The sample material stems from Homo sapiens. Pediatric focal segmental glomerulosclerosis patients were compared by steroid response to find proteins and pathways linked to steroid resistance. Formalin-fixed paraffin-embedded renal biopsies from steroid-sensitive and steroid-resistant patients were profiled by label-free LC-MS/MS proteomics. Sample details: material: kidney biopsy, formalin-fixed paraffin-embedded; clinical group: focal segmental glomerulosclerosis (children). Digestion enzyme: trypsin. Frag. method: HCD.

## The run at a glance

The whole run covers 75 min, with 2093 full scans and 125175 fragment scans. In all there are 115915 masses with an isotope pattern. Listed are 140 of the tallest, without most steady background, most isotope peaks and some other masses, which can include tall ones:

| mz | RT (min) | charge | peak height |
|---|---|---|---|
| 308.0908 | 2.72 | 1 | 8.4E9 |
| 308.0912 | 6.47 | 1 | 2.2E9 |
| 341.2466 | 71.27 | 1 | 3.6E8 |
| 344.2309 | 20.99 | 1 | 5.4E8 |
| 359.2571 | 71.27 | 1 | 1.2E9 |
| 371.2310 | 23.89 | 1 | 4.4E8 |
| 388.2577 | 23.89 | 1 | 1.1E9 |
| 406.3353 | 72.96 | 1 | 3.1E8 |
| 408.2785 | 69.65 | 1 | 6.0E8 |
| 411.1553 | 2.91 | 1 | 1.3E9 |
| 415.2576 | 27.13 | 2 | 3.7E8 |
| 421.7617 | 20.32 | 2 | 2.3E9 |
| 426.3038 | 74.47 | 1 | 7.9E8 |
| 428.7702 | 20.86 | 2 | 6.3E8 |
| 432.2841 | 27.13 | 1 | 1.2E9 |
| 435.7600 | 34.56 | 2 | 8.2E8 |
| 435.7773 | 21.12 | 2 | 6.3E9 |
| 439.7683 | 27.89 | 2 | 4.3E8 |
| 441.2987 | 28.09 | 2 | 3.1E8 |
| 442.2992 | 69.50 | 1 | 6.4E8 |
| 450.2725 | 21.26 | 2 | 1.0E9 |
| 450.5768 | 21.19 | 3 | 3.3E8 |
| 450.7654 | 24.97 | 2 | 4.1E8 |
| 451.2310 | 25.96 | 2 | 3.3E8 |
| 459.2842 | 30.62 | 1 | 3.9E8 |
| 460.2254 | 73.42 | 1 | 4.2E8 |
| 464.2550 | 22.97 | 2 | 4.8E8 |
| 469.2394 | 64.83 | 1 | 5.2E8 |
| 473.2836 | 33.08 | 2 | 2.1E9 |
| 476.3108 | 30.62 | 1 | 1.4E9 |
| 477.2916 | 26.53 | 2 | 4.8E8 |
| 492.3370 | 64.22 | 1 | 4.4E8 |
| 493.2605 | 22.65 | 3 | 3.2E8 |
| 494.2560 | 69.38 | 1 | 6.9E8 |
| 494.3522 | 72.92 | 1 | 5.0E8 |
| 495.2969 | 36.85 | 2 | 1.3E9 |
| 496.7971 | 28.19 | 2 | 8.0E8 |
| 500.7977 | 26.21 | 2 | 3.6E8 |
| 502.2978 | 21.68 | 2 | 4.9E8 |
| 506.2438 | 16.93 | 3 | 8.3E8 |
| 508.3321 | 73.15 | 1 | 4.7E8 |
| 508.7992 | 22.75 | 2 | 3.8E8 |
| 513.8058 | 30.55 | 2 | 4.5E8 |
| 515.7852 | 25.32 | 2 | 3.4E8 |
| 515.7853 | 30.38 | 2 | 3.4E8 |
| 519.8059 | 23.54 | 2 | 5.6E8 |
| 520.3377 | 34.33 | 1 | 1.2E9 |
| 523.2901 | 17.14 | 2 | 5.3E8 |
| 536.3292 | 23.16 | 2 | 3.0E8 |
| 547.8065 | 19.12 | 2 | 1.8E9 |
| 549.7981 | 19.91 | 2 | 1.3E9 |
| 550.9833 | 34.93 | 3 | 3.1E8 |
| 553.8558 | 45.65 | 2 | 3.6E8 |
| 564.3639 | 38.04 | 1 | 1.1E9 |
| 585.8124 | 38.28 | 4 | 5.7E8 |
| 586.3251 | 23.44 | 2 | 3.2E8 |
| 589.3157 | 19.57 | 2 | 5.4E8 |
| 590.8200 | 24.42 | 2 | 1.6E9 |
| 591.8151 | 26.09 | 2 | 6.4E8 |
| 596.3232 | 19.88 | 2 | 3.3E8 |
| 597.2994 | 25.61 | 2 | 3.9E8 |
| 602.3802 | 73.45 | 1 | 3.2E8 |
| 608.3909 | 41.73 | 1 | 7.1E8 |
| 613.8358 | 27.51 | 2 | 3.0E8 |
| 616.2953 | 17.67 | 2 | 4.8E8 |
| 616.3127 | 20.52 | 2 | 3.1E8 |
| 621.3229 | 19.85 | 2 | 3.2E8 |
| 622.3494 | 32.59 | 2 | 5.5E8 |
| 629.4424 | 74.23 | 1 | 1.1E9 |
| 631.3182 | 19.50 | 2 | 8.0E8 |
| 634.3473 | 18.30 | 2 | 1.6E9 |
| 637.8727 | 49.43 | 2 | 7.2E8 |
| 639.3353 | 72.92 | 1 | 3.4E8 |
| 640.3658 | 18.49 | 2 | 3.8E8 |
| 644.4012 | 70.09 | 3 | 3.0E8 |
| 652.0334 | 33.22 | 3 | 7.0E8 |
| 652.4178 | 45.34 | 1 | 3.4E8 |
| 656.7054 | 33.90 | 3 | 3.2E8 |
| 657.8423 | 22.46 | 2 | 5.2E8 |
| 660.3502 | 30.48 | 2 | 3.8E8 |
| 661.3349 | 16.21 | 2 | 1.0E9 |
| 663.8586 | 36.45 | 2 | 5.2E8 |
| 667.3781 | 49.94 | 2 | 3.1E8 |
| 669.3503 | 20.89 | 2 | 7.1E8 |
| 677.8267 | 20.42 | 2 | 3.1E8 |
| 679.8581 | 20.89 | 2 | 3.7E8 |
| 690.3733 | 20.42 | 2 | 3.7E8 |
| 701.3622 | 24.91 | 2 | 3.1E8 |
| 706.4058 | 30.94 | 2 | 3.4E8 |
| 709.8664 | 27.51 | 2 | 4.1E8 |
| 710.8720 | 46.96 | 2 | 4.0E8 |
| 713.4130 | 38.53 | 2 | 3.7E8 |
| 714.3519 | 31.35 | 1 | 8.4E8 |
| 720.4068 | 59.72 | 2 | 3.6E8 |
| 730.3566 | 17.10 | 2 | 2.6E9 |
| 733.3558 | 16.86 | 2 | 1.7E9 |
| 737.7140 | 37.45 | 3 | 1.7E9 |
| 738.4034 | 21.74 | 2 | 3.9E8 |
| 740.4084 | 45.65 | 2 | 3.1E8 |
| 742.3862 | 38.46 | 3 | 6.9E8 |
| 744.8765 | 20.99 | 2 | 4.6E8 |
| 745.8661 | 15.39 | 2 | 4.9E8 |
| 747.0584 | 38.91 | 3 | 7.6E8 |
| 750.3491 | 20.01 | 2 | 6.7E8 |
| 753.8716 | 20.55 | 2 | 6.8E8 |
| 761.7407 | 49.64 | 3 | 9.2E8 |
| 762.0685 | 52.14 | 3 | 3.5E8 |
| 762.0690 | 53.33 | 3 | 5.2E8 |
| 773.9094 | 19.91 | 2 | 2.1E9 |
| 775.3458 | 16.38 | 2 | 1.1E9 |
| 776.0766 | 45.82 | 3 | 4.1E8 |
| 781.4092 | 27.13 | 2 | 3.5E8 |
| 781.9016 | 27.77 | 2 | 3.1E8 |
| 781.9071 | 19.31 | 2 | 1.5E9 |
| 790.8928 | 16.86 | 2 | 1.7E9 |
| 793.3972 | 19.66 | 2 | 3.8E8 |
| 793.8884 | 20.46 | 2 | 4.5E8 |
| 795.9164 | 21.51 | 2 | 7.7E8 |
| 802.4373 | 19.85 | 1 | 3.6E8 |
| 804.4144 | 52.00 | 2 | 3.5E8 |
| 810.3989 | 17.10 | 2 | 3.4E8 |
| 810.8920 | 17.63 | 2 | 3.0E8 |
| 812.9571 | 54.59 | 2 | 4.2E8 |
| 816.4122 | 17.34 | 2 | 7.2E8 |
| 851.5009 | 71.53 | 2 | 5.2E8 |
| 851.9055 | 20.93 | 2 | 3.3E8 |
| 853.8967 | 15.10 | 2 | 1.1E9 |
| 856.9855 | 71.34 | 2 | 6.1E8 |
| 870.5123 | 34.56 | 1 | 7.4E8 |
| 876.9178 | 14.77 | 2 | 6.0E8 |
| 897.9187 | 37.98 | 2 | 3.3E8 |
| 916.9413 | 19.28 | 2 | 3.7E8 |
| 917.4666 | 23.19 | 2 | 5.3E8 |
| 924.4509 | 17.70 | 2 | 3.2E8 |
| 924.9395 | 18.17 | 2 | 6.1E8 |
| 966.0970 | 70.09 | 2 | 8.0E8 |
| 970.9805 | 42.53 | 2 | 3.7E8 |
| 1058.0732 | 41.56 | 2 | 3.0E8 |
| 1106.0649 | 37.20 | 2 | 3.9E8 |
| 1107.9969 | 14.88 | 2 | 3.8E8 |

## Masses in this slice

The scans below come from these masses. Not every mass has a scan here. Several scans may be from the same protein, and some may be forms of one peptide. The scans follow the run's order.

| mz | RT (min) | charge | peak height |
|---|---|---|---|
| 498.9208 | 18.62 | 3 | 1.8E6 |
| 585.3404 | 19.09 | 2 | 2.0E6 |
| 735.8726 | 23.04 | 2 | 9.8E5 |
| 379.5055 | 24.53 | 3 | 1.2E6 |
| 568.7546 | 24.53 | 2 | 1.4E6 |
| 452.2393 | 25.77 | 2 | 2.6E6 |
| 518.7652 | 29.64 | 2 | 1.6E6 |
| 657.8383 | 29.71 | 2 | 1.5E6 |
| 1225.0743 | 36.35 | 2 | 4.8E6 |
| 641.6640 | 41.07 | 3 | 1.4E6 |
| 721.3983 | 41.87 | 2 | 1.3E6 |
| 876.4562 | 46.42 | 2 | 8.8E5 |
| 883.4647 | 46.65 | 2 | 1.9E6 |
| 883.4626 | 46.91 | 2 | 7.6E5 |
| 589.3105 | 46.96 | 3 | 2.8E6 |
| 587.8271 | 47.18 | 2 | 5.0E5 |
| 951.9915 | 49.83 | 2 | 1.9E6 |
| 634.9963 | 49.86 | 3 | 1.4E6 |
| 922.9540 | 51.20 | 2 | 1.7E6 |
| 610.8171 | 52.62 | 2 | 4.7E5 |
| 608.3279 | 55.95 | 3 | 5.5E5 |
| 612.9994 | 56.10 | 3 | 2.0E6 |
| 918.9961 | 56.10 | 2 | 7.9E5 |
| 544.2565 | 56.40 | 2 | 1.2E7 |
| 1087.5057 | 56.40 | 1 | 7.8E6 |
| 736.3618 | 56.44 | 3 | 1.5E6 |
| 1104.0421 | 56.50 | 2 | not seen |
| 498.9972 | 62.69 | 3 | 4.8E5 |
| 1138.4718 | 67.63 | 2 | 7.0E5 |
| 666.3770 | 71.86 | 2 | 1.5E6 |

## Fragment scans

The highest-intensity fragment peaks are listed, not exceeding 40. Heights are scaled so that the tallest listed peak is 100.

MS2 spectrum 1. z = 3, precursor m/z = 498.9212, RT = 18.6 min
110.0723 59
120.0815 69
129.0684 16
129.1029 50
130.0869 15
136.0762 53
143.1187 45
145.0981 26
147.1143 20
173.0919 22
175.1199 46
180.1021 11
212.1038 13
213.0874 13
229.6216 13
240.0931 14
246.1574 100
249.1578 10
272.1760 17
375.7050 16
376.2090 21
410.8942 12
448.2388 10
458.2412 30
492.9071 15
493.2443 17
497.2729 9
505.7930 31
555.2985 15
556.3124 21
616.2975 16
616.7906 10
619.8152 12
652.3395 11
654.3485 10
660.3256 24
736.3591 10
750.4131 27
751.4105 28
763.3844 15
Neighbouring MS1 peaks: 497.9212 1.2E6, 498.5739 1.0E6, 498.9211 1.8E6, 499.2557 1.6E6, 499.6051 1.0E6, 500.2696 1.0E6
Top candidate: QQEGFK[Methyl]GTFPDAR, 80%
Ions assigned:
imm. F: 120.0815
y1: 175.1199
y4(2+): 229.6216
y2: 246.1574
y4: 458.2412
prec-H2O(3+): 492.9071
prec-NH3(3+): 493.2443
y10(2+): 555.2985
b11-H2O(2+): 616.2975
b11-NH3(2+): 616.7906
y11(2+): 619.8152
y7: 763.3844

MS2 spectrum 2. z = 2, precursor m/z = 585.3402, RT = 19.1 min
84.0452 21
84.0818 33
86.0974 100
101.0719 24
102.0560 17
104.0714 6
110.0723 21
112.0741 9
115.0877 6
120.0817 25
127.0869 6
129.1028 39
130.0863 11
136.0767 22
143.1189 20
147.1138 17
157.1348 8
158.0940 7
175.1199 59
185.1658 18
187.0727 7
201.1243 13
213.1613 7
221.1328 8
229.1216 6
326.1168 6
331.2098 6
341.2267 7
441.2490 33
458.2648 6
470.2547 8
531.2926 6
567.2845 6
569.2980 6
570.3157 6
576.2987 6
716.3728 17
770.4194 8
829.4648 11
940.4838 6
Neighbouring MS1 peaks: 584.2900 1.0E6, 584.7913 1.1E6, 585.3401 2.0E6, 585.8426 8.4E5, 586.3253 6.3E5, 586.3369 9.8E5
Top candidate: LVQLGQAEK[Formyl]R, 90%
Ions assigned:
imm. E-H2O: 84.0452
imm. L/I: 86.0974
imm. Q: 101.0719
imm. E: 102.0560
y1-NH3: 158.0940
y1: 175.1199
a2: 185.1658
b2: 213.1613
y2: 331.2098
y8-H2O(2+): 470.2547
y4: 531.2926
y6: 716.3728
y7: 829.4648
y8-NH3: 940.4838

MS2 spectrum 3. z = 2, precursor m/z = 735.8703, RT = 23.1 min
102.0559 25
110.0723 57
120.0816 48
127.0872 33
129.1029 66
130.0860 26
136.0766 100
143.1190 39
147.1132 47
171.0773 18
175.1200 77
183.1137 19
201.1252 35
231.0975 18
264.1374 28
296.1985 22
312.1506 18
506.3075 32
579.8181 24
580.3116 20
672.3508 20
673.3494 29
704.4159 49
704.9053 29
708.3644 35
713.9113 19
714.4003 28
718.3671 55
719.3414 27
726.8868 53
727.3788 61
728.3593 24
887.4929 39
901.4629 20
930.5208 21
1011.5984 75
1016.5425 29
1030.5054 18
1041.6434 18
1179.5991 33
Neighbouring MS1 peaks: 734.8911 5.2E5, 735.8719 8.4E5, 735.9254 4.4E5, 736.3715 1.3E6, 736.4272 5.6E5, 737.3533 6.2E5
Top candidate: QYYEGSEIVVAGR, 90%
Ions assigned:
imm. E: 102.0559
imm. Y: 136.0766
y1: 175.1200
a2: 264.1374
y9: 887.4929
y10: 1016.5425
y11: 1179.5991

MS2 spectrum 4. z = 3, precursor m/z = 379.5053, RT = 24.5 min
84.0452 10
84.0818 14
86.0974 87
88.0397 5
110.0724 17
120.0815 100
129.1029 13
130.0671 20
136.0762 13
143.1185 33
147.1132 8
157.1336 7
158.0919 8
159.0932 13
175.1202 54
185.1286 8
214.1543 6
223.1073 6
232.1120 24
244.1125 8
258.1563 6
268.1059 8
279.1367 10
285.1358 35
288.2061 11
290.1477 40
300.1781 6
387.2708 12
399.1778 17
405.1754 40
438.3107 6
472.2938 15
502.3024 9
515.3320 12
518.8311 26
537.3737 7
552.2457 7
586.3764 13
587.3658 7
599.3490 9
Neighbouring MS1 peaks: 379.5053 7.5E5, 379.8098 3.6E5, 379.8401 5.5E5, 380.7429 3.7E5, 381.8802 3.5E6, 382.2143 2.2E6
Top candidate: FHNWFDDR, 99%
Ions assigned:
imm. D: 88.0397
imm. H: 110.0724
imm. F: 120.0815
y1-NH3: 158.0919
imm. W: 159.0932
y1: 175.1202
b2: 285.1358
y2: 290.1477
b3: 399.1778
y3: 405.1754
y4: 552.2457

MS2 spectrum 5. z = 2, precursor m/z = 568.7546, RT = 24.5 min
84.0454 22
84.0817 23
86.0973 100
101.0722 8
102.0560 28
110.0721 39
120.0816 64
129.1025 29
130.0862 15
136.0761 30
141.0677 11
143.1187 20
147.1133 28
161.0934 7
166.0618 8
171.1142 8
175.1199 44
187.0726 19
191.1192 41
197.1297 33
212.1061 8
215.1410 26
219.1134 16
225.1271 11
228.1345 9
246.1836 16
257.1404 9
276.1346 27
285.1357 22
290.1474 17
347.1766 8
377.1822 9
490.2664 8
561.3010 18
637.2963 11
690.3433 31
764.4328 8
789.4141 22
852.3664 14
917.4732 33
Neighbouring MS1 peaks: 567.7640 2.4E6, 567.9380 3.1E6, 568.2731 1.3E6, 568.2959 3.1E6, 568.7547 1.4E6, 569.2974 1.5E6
The same neutral mass as scan 4, in a different charge state and at about the same time. The peaks in common include scan 4's b2, y1 and y2.
Top candidate: FHNWFDDR, 90%
Ions assigned:
imm. H: 110.0721
imm. F: 120.0816
y1: 175.1199
a2: 257.1404
b2: 285.1357
y2: 290.1474
y6: 852.3664

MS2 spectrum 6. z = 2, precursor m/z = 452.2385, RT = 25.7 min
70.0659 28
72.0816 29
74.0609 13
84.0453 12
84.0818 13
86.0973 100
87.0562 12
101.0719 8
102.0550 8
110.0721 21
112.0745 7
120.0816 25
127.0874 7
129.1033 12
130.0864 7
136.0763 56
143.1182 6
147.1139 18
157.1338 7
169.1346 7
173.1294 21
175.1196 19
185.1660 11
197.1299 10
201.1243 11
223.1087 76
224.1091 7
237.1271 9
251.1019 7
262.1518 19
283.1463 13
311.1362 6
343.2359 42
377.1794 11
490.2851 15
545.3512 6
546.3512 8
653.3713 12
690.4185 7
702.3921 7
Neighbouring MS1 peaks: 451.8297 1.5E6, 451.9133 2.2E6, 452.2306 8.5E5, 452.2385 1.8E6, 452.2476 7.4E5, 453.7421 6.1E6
Top candidate: none found

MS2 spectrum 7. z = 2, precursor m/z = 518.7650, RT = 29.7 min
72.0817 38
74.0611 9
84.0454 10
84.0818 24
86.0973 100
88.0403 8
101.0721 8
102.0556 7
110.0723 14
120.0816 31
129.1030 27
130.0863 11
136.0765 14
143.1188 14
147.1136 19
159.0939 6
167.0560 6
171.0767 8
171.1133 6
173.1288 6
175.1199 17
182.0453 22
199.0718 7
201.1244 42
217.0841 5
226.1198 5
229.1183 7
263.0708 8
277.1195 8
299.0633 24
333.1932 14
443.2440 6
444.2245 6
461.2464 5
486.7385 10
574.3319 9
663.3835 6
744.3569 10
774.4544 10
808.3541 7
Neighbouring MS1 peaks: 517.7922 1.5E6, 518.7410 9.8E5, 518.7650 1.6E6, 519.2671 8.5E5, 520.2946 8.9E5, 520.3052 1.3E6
Top candidate: DM[Oxidation]SIIQWK, 99%
Ions assigned:
imm. Q-NH3: 84.0454
imm. K-NH3: 84.0818
imm. L/I: 86.0973
a1: 88.0403
imm. Q: 101.0721
y1-H2O: 129.1030
y1-NH3: 130.0863
y1: 147.1136
imm. W: 159.0939
b2-CH4SO: 199.0718
b2: 263.0708
y2: 333.1932
y3-H2O: 443.2440
y3-NH3: 444.2245
internal M[Oxidation]SII: 461.2464
y4: 574.3319
y6: 774.4544

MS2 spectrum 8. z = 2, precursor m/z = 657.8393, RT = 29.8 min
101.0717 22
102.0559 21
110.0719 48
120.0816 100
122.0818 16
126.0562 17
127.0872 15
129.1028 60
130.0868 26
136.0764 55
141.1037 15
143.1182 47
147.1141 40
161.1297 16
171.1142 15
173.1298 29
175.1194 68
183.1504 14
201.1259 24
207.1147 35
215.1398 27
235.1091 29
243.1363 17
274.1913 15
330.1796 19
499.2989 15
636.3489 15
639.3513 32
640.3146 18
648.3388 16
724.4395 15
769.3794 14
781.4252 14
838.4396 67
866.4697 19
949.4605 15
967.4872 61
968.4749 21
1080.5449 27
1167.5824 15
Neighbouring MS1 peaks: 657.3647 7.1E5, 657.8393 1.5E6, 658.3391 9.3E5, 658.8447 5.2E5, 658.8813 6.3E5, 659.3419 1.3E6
Top candidate: FSIEGSYQLE[Methyl]K, 80%
Ions assigned:
imm. Q: 101.0717
imm. E: 102.0559
imm. F: 120.0816
y1-H2O: 129.1028
y1-NH3: 130.0868
imm. Y: 136.0764
y1: 147.1141
internal SI-CO: 173.1298
internal SI: 201.1259
a2: 207.1147
internal IE-CO: 215.1398
b2: 235.1091
internal IE: 243.1363
b3-H2O: 330.1796
y6: 781.4252
y7: 838.4396
y8-H2O: 949.4605
y8: 967.4872
y9: 1080.5449
y10: 1167.5824

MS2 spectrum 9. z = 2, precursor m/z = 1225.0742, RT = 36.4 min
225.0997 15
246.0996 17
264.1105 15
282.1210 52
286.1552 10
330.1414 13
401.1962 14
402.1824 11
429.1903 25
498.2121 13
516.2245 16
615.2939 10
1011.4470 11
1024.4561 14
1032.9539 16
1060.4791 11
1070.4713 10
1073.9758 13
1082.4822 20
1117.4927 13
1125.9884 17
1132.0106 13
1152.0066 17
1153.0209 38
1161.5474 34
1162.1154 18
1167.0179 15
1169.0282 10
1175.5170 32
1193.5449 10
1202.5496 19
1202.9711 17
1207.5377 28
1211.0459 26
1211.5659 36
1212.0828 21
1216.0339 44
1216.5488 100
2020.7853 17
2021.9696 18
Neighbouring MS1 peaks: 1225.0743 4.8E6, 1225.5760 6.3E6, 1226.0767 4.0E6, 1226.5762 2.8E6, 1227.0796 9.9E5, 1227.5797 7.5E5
Top candidate: no reliable match

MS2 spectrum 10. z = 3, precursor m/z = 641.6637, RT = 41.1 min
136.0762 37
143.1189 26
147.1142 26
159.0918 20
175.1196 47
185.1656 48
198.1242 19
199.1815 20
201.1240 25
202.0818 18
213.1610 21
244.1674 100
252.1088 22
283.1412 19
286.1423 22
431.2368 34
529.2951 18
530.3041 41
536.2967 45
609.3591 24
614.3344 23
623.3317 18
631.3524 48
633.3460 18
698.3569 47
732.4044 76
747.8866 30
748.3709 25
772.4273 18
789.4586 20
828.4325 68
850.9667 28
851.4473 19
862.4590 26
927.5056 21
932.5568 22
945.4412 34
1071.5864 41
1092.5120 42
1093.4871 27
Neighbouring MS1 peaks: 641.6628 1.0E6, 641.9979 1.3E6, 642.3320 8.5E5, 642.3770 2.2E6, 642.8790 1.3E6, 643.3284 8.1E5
Top candidate: DDSWLK[Methyl]GEFVTTVQQR, 20%; else DDSWLKGE[Methyl]FVTTVQQR, 5%; else D[Methyl]DSWLKGEFVTTVQQR, 5%; else DD[Methyl]SWLKGEFVTTVQQR, 5%
Ions assigned (top candidate):
imm. W: 159.0918
y1: 175.1196
y3: 431.2368
y4: 530.3041
y5-NH3: 614.3344
y5: 631.3524
y6: 732.4044
b8: 945.4412
b9: 1092.5120

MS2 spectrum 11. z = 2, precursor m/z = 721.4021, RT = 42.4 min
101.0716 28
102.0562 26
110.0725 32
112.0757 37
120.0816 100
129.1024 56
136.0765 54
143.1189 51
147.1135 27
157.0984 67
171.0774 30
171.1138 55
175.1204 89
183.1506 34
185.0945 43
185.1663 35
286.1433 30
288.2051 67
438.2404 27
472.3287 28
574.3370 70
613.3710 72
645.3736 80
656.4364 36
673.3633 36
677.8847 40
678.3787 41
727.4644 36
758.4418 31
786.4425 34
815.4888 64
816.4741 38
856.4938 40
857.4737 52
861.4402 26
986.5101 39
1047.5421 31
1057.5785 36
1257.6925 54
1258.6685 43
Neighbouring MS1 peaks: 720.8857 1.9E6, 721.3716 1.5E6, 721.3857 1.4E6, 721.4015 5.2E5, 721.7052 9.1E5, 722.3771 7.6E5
Top candidate: SPPLNFLSSPVQR, 99%
Ions assigned:
imm. Q: 101.0716
imm. F: 120.0816
a2: 157.0984
y1: 175.1204
b2: 185.0945
y6: 673.3633
y12(2+): 677.8847
y7: 786.4425
y9: 1047.5421
y11: 1257.6925

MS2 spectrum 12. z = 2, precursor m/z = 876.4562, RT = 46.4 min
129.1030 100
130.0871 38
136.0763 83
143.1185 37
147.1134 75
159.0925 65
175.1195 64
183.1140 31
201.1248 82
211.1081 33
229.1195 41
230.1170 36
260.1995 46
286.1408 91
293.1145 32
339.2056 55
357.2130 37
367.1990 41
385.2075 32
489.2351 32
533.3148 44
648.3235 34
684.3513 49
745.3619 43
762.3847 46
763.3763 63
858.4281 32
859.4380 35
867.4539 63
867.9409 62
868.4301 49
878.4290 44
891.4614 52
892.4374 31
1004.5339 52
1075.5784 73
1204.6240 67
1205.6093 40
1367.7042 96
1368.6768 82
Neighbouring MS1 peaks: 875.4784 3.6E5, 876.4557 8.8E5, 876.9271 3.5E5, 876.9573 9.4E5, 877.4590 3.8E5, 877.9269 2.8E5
Top candidate: EVGVYEALKDDSWLK, 99%
Ions assigned:
y1-H2O: 129.1030
y1-NH3: 130.0871
imm. Y: 136.0763
y1: 147.1134
imm. W: 159.0925
a2: 201.1248
b2-H2O: 211.1081
b2: 229.1195
y2: 260.1995
b3: 286.1408
internal YE: 293.1145
a4: 357.2130
b4-H2O: 367.1990
b4: 385.2075
y4: 533.3148
y5: 648.3235
y11(2+): 684.3513
y6-H2O: 745.3619
y13(2+): 762.3847
y6: 763.3763
prec-H2O(2+): 867.4539
prec-NH3(2+): 867.9409
y7: 891.4614
y8: 1004.5339
y9: 1075.5784
y10: 1204.6240
y11: 1367.7042

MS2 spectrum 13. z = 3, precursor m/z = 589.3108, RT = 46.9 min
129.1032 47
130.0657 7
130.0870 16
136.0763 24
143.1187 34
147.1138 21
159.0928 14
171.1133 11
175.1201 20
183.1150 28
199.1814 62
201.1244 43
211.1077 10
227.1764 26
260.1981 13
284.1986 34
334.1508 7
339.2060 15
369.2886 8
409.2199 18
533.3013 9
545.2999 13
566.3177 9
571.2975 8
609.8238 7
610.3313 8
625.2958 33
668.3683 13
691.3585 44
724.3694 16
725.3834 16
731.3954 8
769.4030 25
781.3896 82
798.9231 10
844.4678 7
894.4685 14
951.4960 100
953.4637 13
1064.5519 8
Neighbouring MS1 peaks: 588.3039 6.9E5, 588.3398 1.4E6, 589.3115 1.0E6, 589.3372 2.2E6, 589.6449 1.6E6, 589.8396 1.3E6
Against scan 12, this peptide measures about 14.01 Da heavier. Recurring here: that scan's y1 and y2. Moved by the same mass, divided by the ion's charge: that scan's y11(2+) to 691.3585, y13(2+) to 769.4030.
Top candidate: EVGVYEALK[Methyl]DDSWLK, 50%; else EVGVYEALKD[Methyl]DSWLK, 15%; else EVGVYEALKDD[Methyl]SWLK, 15%
Ions assigned (top candidate):
y1-H2O: 129.1032
y1-NH3: 130.0870
imm. Y: 136.0763
y1: 147.1138
imm. W: 159.0928
a2: 201.1244
b2-H2O: 211.1077
y2: 260.1981
y9(2+): 545.2999
y10(2+): 609.8238
y10(2+)+i: 610.3313
y11(2+): 691.3585
y13(2+): 769.4030

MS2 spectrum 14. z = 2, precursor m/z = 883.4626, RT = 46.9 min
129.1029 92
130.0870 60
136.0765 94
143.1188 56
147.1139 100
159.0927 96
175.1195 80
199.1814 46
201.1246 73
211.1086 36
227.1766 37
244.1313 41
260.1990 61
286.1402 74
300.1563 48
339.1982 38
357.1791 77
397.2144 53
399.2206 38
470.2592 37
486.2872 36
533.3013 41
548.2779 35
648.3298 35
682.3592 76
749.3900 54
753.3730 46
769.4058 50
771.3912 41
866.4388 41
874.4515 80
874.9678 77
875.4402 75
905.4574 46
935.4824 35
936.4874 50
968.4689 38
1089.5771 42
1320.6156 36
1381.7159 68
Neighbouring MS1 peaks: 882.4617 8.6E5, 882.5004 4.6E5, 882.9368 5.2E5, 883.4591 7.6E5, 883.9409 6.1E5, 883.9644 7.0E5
Compared with scan 12, this peptide measures about 14.01 Da heavier. Shared peaks include that scan's b3, y1, y2, y4 and y5. Shifted by that mass, divided by the ion's charge: scan 12's y7 to 905.4574, y9 to 1089.5771, y11 to 1381.7159, y13(2+) to 769.4058.
Top candidate: EVGVYEALK[Methyl]DDSWLK, 60%; else EVGVYEALKD[Methyl]DSWLK, 20%
Ions assigned (top candidate):
y1-H2O: 129.1029
y1-NH3: 130.0870
imm. Y: 136.0765
y1: 147.1139
imm. W: 159.0927
a2: 201.1246
b2-H2O: 211.1086
y2: 260.1990
b3: 286.1402
y4: 533.3013
b5: 548.2779
y5: 648.3298
y11-H2O(2+): 682.3592
y13(2+): 769.4058
prec-H2O(2+): 874.4515
y7: 905.4574
y9: 1089.5771
b12: 1320.6156
y11: 1381.7159

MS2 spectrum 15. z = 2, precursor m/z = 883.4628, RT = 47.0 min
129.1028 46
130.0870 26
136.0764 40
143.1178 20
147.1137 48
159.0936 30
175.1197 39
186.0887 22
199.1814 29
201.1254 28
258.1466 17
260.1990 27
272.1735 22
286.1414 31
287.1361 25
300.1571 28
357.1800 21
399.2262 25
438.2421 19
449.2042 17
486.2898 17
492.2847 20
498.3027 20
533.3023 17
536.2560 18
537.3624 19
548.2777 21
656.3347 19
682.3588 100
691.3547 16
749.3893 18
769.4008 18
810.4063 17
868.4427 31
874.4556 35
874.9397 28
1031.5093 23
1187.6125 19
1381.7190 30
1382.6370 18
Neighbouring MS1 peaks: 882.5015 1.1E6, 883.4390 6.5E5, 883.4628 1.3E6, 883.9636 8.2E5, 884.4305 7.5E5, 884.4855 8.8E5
Top candidate: no peptide assigned

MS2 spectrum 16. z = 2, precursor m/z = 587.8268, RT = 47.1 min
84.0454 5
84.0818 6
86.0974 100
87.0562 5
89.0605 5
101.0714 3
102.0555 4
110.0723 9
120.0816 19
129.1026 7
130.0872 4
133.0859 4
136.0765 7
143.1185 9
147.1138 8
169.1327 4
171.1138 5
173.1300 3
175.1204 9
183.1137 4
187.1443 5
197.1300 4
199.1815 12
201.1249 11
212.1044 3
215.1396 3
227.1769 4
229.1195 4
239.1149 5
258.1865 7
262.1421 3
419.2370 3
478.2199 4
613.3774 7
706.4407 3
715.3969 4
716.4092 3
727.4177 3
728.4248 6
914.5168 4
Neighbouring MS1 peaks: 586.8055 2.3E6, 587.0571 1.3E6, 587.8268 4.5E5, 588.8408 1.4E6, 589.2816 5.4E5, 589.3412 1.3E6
Top candidate: not identified

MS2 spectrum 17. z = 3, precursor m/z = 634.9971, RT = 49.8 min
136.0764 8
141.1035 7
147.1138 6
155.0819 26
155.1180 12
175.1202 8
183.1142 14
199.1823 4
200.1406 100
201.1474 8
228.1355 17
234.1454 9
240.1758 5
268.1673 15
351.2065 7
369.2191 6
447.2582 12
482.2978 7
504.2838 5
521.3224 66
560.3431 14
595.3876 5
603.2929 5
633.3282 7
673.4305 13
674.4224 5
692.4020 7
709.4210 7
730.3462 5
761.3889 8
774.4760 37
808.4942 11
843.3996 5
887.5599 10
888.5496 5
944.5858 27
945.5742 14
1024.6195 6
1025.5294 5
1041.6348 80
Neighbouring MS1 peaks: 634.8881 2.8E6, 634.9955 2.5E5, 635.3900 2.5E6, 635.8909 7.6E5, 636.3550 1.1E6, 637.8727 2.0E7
Top candidate: DSNYHLLLSVQESLER, 90%
Ions assigned:
imm. Y: 136.0764
y1: 175.1202
y4: 504.2838
y5: 633.3282
y6: 761.3889
Probably mixed in: NIPGITLLNVSK (2+, m/z 634.89): y1 147.1138, b2 228.1355, y2 234.1454, y4 447.2582, y5 560.3431, y6 673.4305, y7 774.4760, y9 944.5858

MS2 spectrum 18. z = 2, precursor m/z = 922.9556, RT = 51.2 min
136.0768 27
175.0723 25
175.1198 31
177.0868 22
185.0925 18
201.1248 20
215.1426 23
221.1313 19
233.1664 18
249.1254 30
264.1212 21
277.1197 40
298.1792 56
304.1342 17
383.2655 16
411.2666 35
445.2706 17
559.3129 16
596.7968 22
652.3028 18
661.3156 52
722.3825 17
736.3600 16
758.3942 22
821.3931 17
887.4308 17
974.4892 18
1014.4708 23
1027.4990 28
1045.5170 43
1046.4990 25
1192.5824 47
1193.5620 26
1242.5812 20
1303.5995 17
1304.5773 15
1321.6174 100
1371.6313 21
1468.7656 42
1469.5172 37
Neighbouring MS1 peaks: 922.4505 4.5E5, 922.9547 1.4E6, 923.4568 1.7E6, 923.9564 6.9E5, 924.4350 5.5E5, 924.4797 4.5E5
Top candidate: ELTEEK[Dimethyl]ESAFEFLSSA, 35%
Ions assigned:
internal SS: 175.0723
y2: 177.0868
internal LS: 201.1248
a2: 215.1426
internal FE-CO: 249.1254
y3: 264.1212
internal FE: 277.1197
b10(2+): 596.7968
b11-H2O(2+): 652.3028
b11(2+): 661.3156
b6: 758.3942
b7: 887.4308
b8: 974.4892
b9-H2O: 1027.4990
b9: 1045.5170
b10: 1192.5824
b11-H2O: 1303.5995
b11-NH3: 1304.5773
b11: 1321.6174

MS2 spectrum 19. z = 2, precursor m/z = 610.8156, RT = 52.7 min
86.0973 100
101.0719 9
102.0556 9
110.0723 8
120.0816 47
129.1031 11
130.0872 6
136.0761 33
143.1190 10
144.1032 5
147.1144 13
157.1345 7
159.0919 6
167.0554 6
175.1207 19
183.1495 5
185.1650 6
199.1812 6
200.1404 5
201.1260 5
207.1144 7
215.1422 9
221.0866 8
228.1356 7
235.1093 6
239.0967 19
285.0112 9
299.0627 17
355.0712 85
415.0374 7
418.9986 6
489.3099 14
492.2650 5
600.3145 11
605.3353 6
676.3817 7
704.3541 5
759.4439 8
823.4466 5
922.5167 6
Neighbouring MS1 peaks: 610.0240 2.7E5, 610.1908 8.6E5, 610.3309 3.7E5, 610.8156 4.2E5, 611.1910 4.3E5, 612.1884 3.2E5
Top candidate: FSYFALIGM[Oxidation]R, 99%
Ions assigned:
imm. L/I: 86.0973
imm. F: 120.0816
imm. Y: 136.0761
y1: 175.1207
a2: 207.1144
b2: 235.1093
y4: 492.2650
y5: 605.3353
y6: 676.3817
y7: 823.4466
y8-CH4SO: 922.5167

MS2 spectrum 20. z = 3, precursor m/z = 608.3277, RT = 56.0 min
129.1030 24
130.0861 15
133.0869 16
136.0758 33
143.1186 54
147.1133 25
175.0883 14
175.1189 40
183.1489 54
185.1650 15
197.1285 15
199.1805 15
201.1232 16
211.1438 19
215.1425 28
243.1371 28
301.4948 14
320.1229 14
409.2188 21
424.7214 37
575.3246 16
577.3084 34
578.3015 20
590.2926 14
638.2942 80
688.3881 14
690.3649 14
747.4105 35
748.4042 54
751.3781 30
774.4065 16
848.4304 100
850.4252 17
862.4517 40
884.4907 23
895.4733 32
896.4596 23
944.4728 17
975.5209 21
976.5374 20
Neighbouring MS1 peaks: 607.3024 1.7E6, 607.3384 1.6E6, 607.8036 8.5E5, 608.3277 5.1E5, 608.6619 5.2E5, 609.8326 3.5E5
Top candidate: TWK[Methyl]FVEGLPINDFSR, 35%
Ions assigned:
y1: 175.1189
y3: 409.2188
y7(2+): 424.7214
b4: 577.3084
y5: 638.2942
y6: 751.3781
y7: 848.4304
b7: 862.4517
y8-NH3: 944.4728
b8: 975.5209

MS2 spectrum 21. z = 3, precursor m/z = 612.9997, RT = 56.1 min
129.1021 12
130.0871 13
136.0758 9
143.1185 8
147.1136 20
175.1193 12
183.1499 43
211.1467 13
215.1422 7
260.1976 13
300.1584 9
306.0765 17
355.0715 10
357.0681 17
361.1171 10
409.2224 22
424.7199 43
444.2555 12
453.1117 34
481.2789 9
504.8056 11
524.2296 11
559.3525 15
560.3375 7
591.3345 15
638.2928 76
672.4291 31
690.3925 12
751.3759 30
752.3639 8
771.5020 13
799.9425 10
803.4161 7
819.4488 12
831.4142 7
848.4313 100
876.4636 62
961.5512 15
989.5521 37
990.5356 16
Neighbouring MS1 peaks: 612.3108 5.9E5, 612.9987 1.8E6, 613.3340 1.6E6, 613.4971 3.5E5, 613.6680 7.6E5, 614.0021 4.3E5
Top candidate: TWK[Dimethyl]FVEGLPINDFSR, 85%
Ions assigned:
y1: 175.1193
internal LP-CO: 183.1499
internal LP: 211.1467
internal EGL: 300.1584
y3: 409.2224
y7(2+): 424.7199
b3: 444.2555
b4: 591.3345
y5: 638.2928
b5: 690.3925
y6: 751.3759
b6: 819.4488
y7-NH3: 831.4142
y7: 848.4313
b7: 876.4636
a8: 961.5512
b8: 989.5521

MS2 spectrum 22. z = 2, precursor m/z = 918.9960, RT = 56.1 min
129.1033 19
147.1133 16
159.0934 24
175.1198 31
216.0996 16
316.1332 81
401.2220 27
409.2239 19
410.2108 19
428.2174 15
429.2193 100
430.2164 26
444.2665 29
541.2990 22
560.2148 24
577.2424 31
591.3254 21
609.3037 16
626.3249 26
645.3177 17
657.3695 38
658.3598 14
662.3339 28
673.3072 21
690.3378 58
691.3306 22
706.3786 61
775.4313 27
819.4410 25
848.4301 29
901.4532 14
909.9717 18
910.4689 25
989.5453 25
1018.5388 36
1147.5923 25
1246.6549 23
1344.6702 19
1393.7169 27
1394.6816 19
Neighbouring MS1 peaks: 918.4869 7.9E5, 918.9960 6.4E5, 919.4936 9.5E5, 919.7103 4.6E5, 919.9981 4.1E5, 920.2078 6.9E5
The same neutral mass as scan 21, in a different charge state and at about the same time. The peaks in common include scan 21's b3, b4, b6, b8, y1, y3 and y7.
Top candidate: TWK[Dimethyl]FVEGLPINDFSR, 90%
Ions assigned:
imm. W: 159.0934
y1: 175.1198
y3: 409.2239
b7-NH3(2+): 430.2164
b3: 444.2665
b4: 591.3254
b11(2+): 657.3695
b12-NH3(2+): 706.3786
y13(2+): 775.4313
b6: 819.4410
y7: 848.4301
prec-H2O(2+): 909.9717
prec-NH3(2+): 910.4689
b8: 989.5453
y9: 1018.5388
y10: 1147.5923
y11: 1246.6549
y12: 1393.7169

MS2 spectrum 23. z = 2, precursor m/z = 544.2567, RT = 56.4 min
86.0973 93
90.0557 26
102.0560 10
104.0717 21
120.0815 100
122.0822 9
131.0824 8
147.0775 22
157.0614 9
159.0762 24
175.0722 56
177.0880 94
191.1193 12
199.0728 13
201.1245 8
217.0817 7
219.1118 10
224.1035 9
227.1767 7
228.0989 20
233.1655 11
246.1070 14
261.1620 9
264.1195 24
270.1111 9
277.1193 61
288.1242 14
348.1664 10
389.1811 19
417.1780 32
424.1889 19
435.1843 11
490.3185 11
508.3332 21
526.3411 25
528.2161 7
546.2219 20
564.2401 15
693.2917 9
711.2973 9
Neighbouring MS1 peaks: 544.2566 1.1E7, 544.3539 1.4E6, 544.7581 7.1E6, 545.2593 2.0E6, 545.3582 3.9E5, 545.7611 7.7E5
Top candidate: ESAFEFLSSA, 99%
Ions assigned:
imm. L/I: 86.0973
y1: 90.0557
a1: 102.0560
imm. F: 120.0815
internal SS-CO: 147.0775
internal SS-H2O: 157.0614
y2-H2O: 159.0762
internal SS: 175.0722
y2: 177.0880
internal AF-CO: 191.1193
b2-H2O: 199.0728
internal LS: 201.1245
b2: 217.0817
internal AF: 219.1118
internal FL-CO: 233.1655
y3-H2O: 246.1070
internal FL: 261.1620
y3: 264.1195
b3-H2O: 270.1111
internal FE: 277.1193
b3: 288.1242
b4-H2O: 417.1780
internal FEF: 424.1889
b4: 435.1843
b5-H2O: 546.2219
b5: 564.2401
b6-H2O: 693.2917
b6: 711.2973

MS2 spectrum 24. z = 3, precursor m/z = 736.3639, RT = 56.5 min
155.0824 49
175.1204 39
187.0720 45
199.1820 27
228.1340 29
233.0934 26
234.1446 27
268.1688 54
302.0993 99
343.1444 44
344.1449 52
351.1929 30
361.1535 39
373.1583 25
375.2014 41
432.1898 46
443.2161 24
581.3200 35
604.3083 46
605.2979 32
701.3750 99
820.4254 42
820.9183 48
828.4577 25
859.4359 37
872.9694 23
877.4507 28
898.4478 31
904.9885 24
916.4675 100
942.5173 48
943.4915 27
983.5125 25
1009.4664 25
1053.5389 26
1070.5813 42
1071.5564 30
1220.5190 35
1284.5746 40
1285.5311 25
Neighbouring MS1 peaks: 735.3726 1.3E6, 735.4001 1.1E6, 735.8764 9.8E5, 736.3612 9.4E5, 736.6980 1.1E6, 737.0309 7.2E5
Top candidate: [Formyl]-FGQAATM[Oxidation]EGIGAIGGTPPAFNR, 40%
Ions assigned:
y1: 175.1204
internal GIG: 228.1340
b2: 233.0934
b3-H2O: 343.1444
y6(2+): 351.1929
b3: 361.1535
b4: 432.1898
y6: 701.3750
y8: 859.4359
y9-H2O: 898.4478
y9: 916.4675

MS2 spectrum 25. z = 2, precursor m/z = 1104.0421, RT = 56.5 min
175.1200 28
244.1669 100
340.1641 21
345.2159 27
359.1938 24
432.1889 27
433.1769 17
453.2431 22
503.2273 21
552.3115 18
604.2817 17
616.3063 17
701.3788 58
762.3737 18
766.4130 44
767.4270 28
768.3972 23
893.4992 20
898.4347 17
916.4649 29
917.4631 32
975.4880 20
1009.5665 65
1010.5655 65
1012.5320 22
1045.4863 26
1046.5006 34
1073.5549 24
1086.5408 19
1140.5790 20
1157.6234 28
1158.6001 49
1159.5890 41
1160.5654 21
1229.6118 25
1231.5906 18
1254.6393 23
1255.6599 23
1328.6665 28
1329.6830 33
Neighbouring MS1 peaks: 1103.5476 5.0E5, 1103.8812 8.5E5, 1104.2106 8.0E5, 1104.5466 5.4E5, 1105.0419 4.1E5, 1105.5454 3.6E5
Top candidate: [Formyl]-FGQAATM[Oxidation]EGIGAIGGTPPAFNR, 35%
Ions assigned:
y1: 175.1200
b4: 432.1889
b5: 503.2273
b6: 604.2817
y6: 701.3788
y9: 916.4649
y9+i: 917.4631
y10-NH3: 1012.5320
y12-NH3: 1140.5790
y12: 1157.6234

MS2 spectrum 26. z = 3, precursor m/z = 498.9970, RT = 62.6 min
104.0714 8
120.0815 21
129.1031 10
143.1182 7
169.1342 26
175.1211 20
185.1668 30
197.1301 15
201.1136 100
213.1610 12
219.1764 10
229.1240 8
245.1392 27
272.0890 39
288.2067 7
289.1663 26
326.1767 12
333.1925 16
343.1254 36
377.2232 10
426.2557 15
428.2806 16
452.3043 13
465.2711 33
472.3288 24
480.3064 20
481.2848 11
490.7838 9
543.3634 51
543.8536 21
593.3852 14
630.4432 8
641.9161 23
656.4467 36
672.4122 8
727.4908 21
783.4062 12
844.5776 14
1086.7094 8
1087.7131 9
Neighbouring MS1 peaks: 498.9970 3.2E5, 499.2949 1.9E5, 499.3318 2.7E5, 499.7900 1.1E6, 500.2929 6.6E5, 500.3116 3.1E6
Top candidate: IVPVEITISLLK[Methyl]R, 35%
Ions assigned:
y1: 175.1211
a2: 185.1668
b2: 213.1610
y11(3+): 428.2806
y9(2+): 543.8536
y10(2+): 593.3852
y5: 630.4432
y11(2+): 641.9161
y7: 844.5776
y9: 1086.7094
y9+i: 1087.7131

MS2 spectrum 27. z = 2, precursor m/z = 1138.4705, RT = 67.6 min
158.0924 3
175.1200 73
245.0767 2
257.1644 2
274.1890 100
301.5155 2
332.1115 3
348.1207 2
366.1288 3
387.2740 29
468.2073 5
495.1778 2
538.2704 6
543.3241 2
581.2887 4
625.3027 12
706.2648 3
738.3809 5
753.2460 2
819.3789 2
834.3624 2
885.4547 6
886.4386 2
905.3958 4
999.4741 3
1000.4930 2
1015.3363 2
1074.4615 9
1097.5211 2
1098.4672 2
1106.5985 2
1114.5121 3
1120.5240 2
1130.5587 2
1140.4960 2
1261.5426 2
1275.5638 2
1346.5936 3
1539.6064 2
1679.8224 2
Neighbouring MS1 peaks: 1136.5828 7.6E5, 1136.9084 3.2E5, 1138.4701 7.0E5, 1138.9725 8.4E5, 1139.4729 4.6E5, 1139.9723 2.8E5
Top candidate: YSDESGNM[Oxidation]DFDNFISC[Trioxidation]LVR, 90%
Ions assigned:
y1-NH3: 158.0924
y1: 175.1200
internal DE: 245.0767
y2-NH3: 257.1644
y2: 274.1890
internal SDE: 332.1115
b3-H2O: 348.1207
b3: 366.1288
y3: 387.2740
b4: 495.1778
y4: 538.2704
y5: 625.3027
y6: 738.3809
y7: 885.4547
b9: 1015.3363
y9-NH3: 1097.5211
y9: 1114.5121

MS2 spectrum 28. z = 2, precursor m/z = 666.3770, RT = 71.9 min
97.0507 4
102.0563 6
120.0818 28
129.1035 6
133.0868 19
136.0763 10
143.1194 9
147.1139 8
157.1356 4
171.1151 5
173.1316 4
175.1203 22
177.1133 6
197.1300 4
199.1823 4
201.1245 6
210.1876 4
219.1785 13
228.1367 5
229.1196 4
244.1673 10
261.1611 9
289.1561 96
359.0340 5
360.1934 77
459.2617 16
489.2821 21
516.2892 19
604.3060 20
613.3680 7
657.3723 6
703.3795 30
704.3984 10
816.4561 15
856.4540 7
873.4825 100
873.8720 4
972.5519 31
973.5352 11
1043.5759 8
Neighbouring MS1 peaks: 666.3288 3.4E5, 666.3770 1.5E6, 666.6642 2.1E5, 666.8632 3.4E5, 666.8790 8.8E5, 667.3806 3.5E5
Top candidate: [Formyl]-FLAVGLVDNTVR, 90%
Ions assigned:
imm. F: 120.0818
internal AV-CO: 143.1194
internal AV: 171.1151
y1: 175.1203
internal TV: 201.1245
internal AVG: 228.1367
a2: 261.1611
b2: 289.1561
b3: 360.1934
b4: 459.2617
y4: 489.2821
b5: 516.2892
y5: 604.3060
prec-H2O(2+): 657.3723
y6: 703.3795
y7: 816.4561
y8-NH3: 856.4540
y8: 873.4825
y9: 972.5519
y10: 1043.5759

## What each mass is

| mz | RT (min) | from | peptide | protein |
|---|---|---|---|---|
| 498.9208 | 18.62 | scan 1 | QQEGFK[Methyl]GTFPDAR (uncertain) | NONO, if the peptide is right |
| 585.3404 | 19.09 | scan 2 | LVQLGQAEK[Formyl]R | COQ9 |
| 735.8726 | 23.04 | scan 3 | QYYEGSEIVVAGR | ITIH1 |
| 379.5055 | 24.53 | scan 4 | FHNWFDDR | STT3A |
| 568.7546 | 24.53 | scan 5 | FHNWFDDR | STT3A |
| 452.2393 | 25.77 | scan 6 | no label | - |
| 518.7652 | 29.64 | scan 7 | DM[Oxidation]SIIQWK | EML4 |
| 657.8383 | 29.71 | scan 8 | FSIEGSYQLE[Methyl]K (uncertain) | SERPINA5, if the peptide is right |
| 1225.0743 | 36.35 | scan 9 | no label | - |
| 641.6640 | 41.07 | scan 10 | DDSWLK[Methyl]GEFVTTVQQR (only a guess) | MDH1, if the peptide is right |
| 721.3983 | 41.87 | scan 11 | SPPLNFLSSPVQR | XPO4 |
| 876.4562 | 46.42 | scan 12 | EVGVYEALKDDSWLK | MDH1 |
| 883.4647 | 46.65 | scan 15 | no label | - |
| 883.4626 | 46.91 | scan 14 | EVGVYEALK[Methyl]DDSWLK (uncertain) | MDH1, if the peptide is right |
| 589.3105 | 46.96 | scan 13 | EVGVYEALK[Methyl]DDSWLK (site uncertain) | MDH1 |
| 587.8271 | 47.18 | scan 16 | no label | - |
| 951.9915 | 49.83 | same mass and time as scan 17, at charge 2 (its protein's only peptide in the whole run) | DSNYHLLLSVQESLER | GLUD2 (rests on one peptide) |
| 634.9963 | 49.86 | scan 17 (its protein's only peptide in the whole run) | DSNYHLLLSVQESLER | GLUD2 (rests on one peptide) |
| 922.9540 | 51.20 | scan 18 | ELTEEK[Dimethyl]ESAFEFLSSA (only a guess) | MDH1, if the peptide is right |
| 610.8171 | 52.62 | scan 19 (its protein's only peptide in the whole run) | FSYFALIGM[Oxidation]R | KCNJ16 (rests on one peptide) |
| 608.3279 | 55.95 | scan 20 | TWK[Methyl]FVEGLPINDFSR (only a guess) | MDH1, if the peptide is right |
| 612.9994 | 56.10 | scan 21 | TWK[Dimethyl]FVEGLPINDFSR | MDH1 |
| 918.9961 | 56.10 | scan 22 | TWK[Dimethyl]FVEGLPINDFSR | MDH1 |
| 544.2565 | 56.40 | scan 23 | ESAFEFLSSA | MDH1 |
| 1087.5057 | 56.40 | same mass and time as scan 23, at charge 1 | ESAFEFLSSA | MDH1 |
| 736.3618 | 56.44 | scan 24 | [Formyl]-FGQAATM[Oxidation]EGIGAIGGTPPAFNR (only a guess) | NONO, if the peptide is right |
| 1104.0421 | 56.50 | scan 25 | [Formyl]-FGQAATM[Oxidation]EGIGAIGGTPPAFNR (only a guess) | NONO, if the peptide is right |
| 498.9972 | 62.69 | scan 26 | IVPVEITISLLK[Methyl]R (only a guess) | CMPK1, if the peptide is right |
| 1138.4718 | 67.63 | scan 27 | YSDESGNM[Oxidation]DFDNFISC[Trioxidation]LVR | CAPNS1 |
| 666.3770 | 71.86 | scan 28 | [Formyl]-FLAVGLVDNTVR | SF3B3 |

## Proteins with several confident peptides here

- Scans 12, 13, 21, 22 and 23: 3 peptides of Malate dehydrogenase, cytoplasmic (MDH1, P40925). These scans cover residues 206-220, 296-310 and 325-334 of its 334 residues. Scans 10, 14, 18 and 20 may belong here too.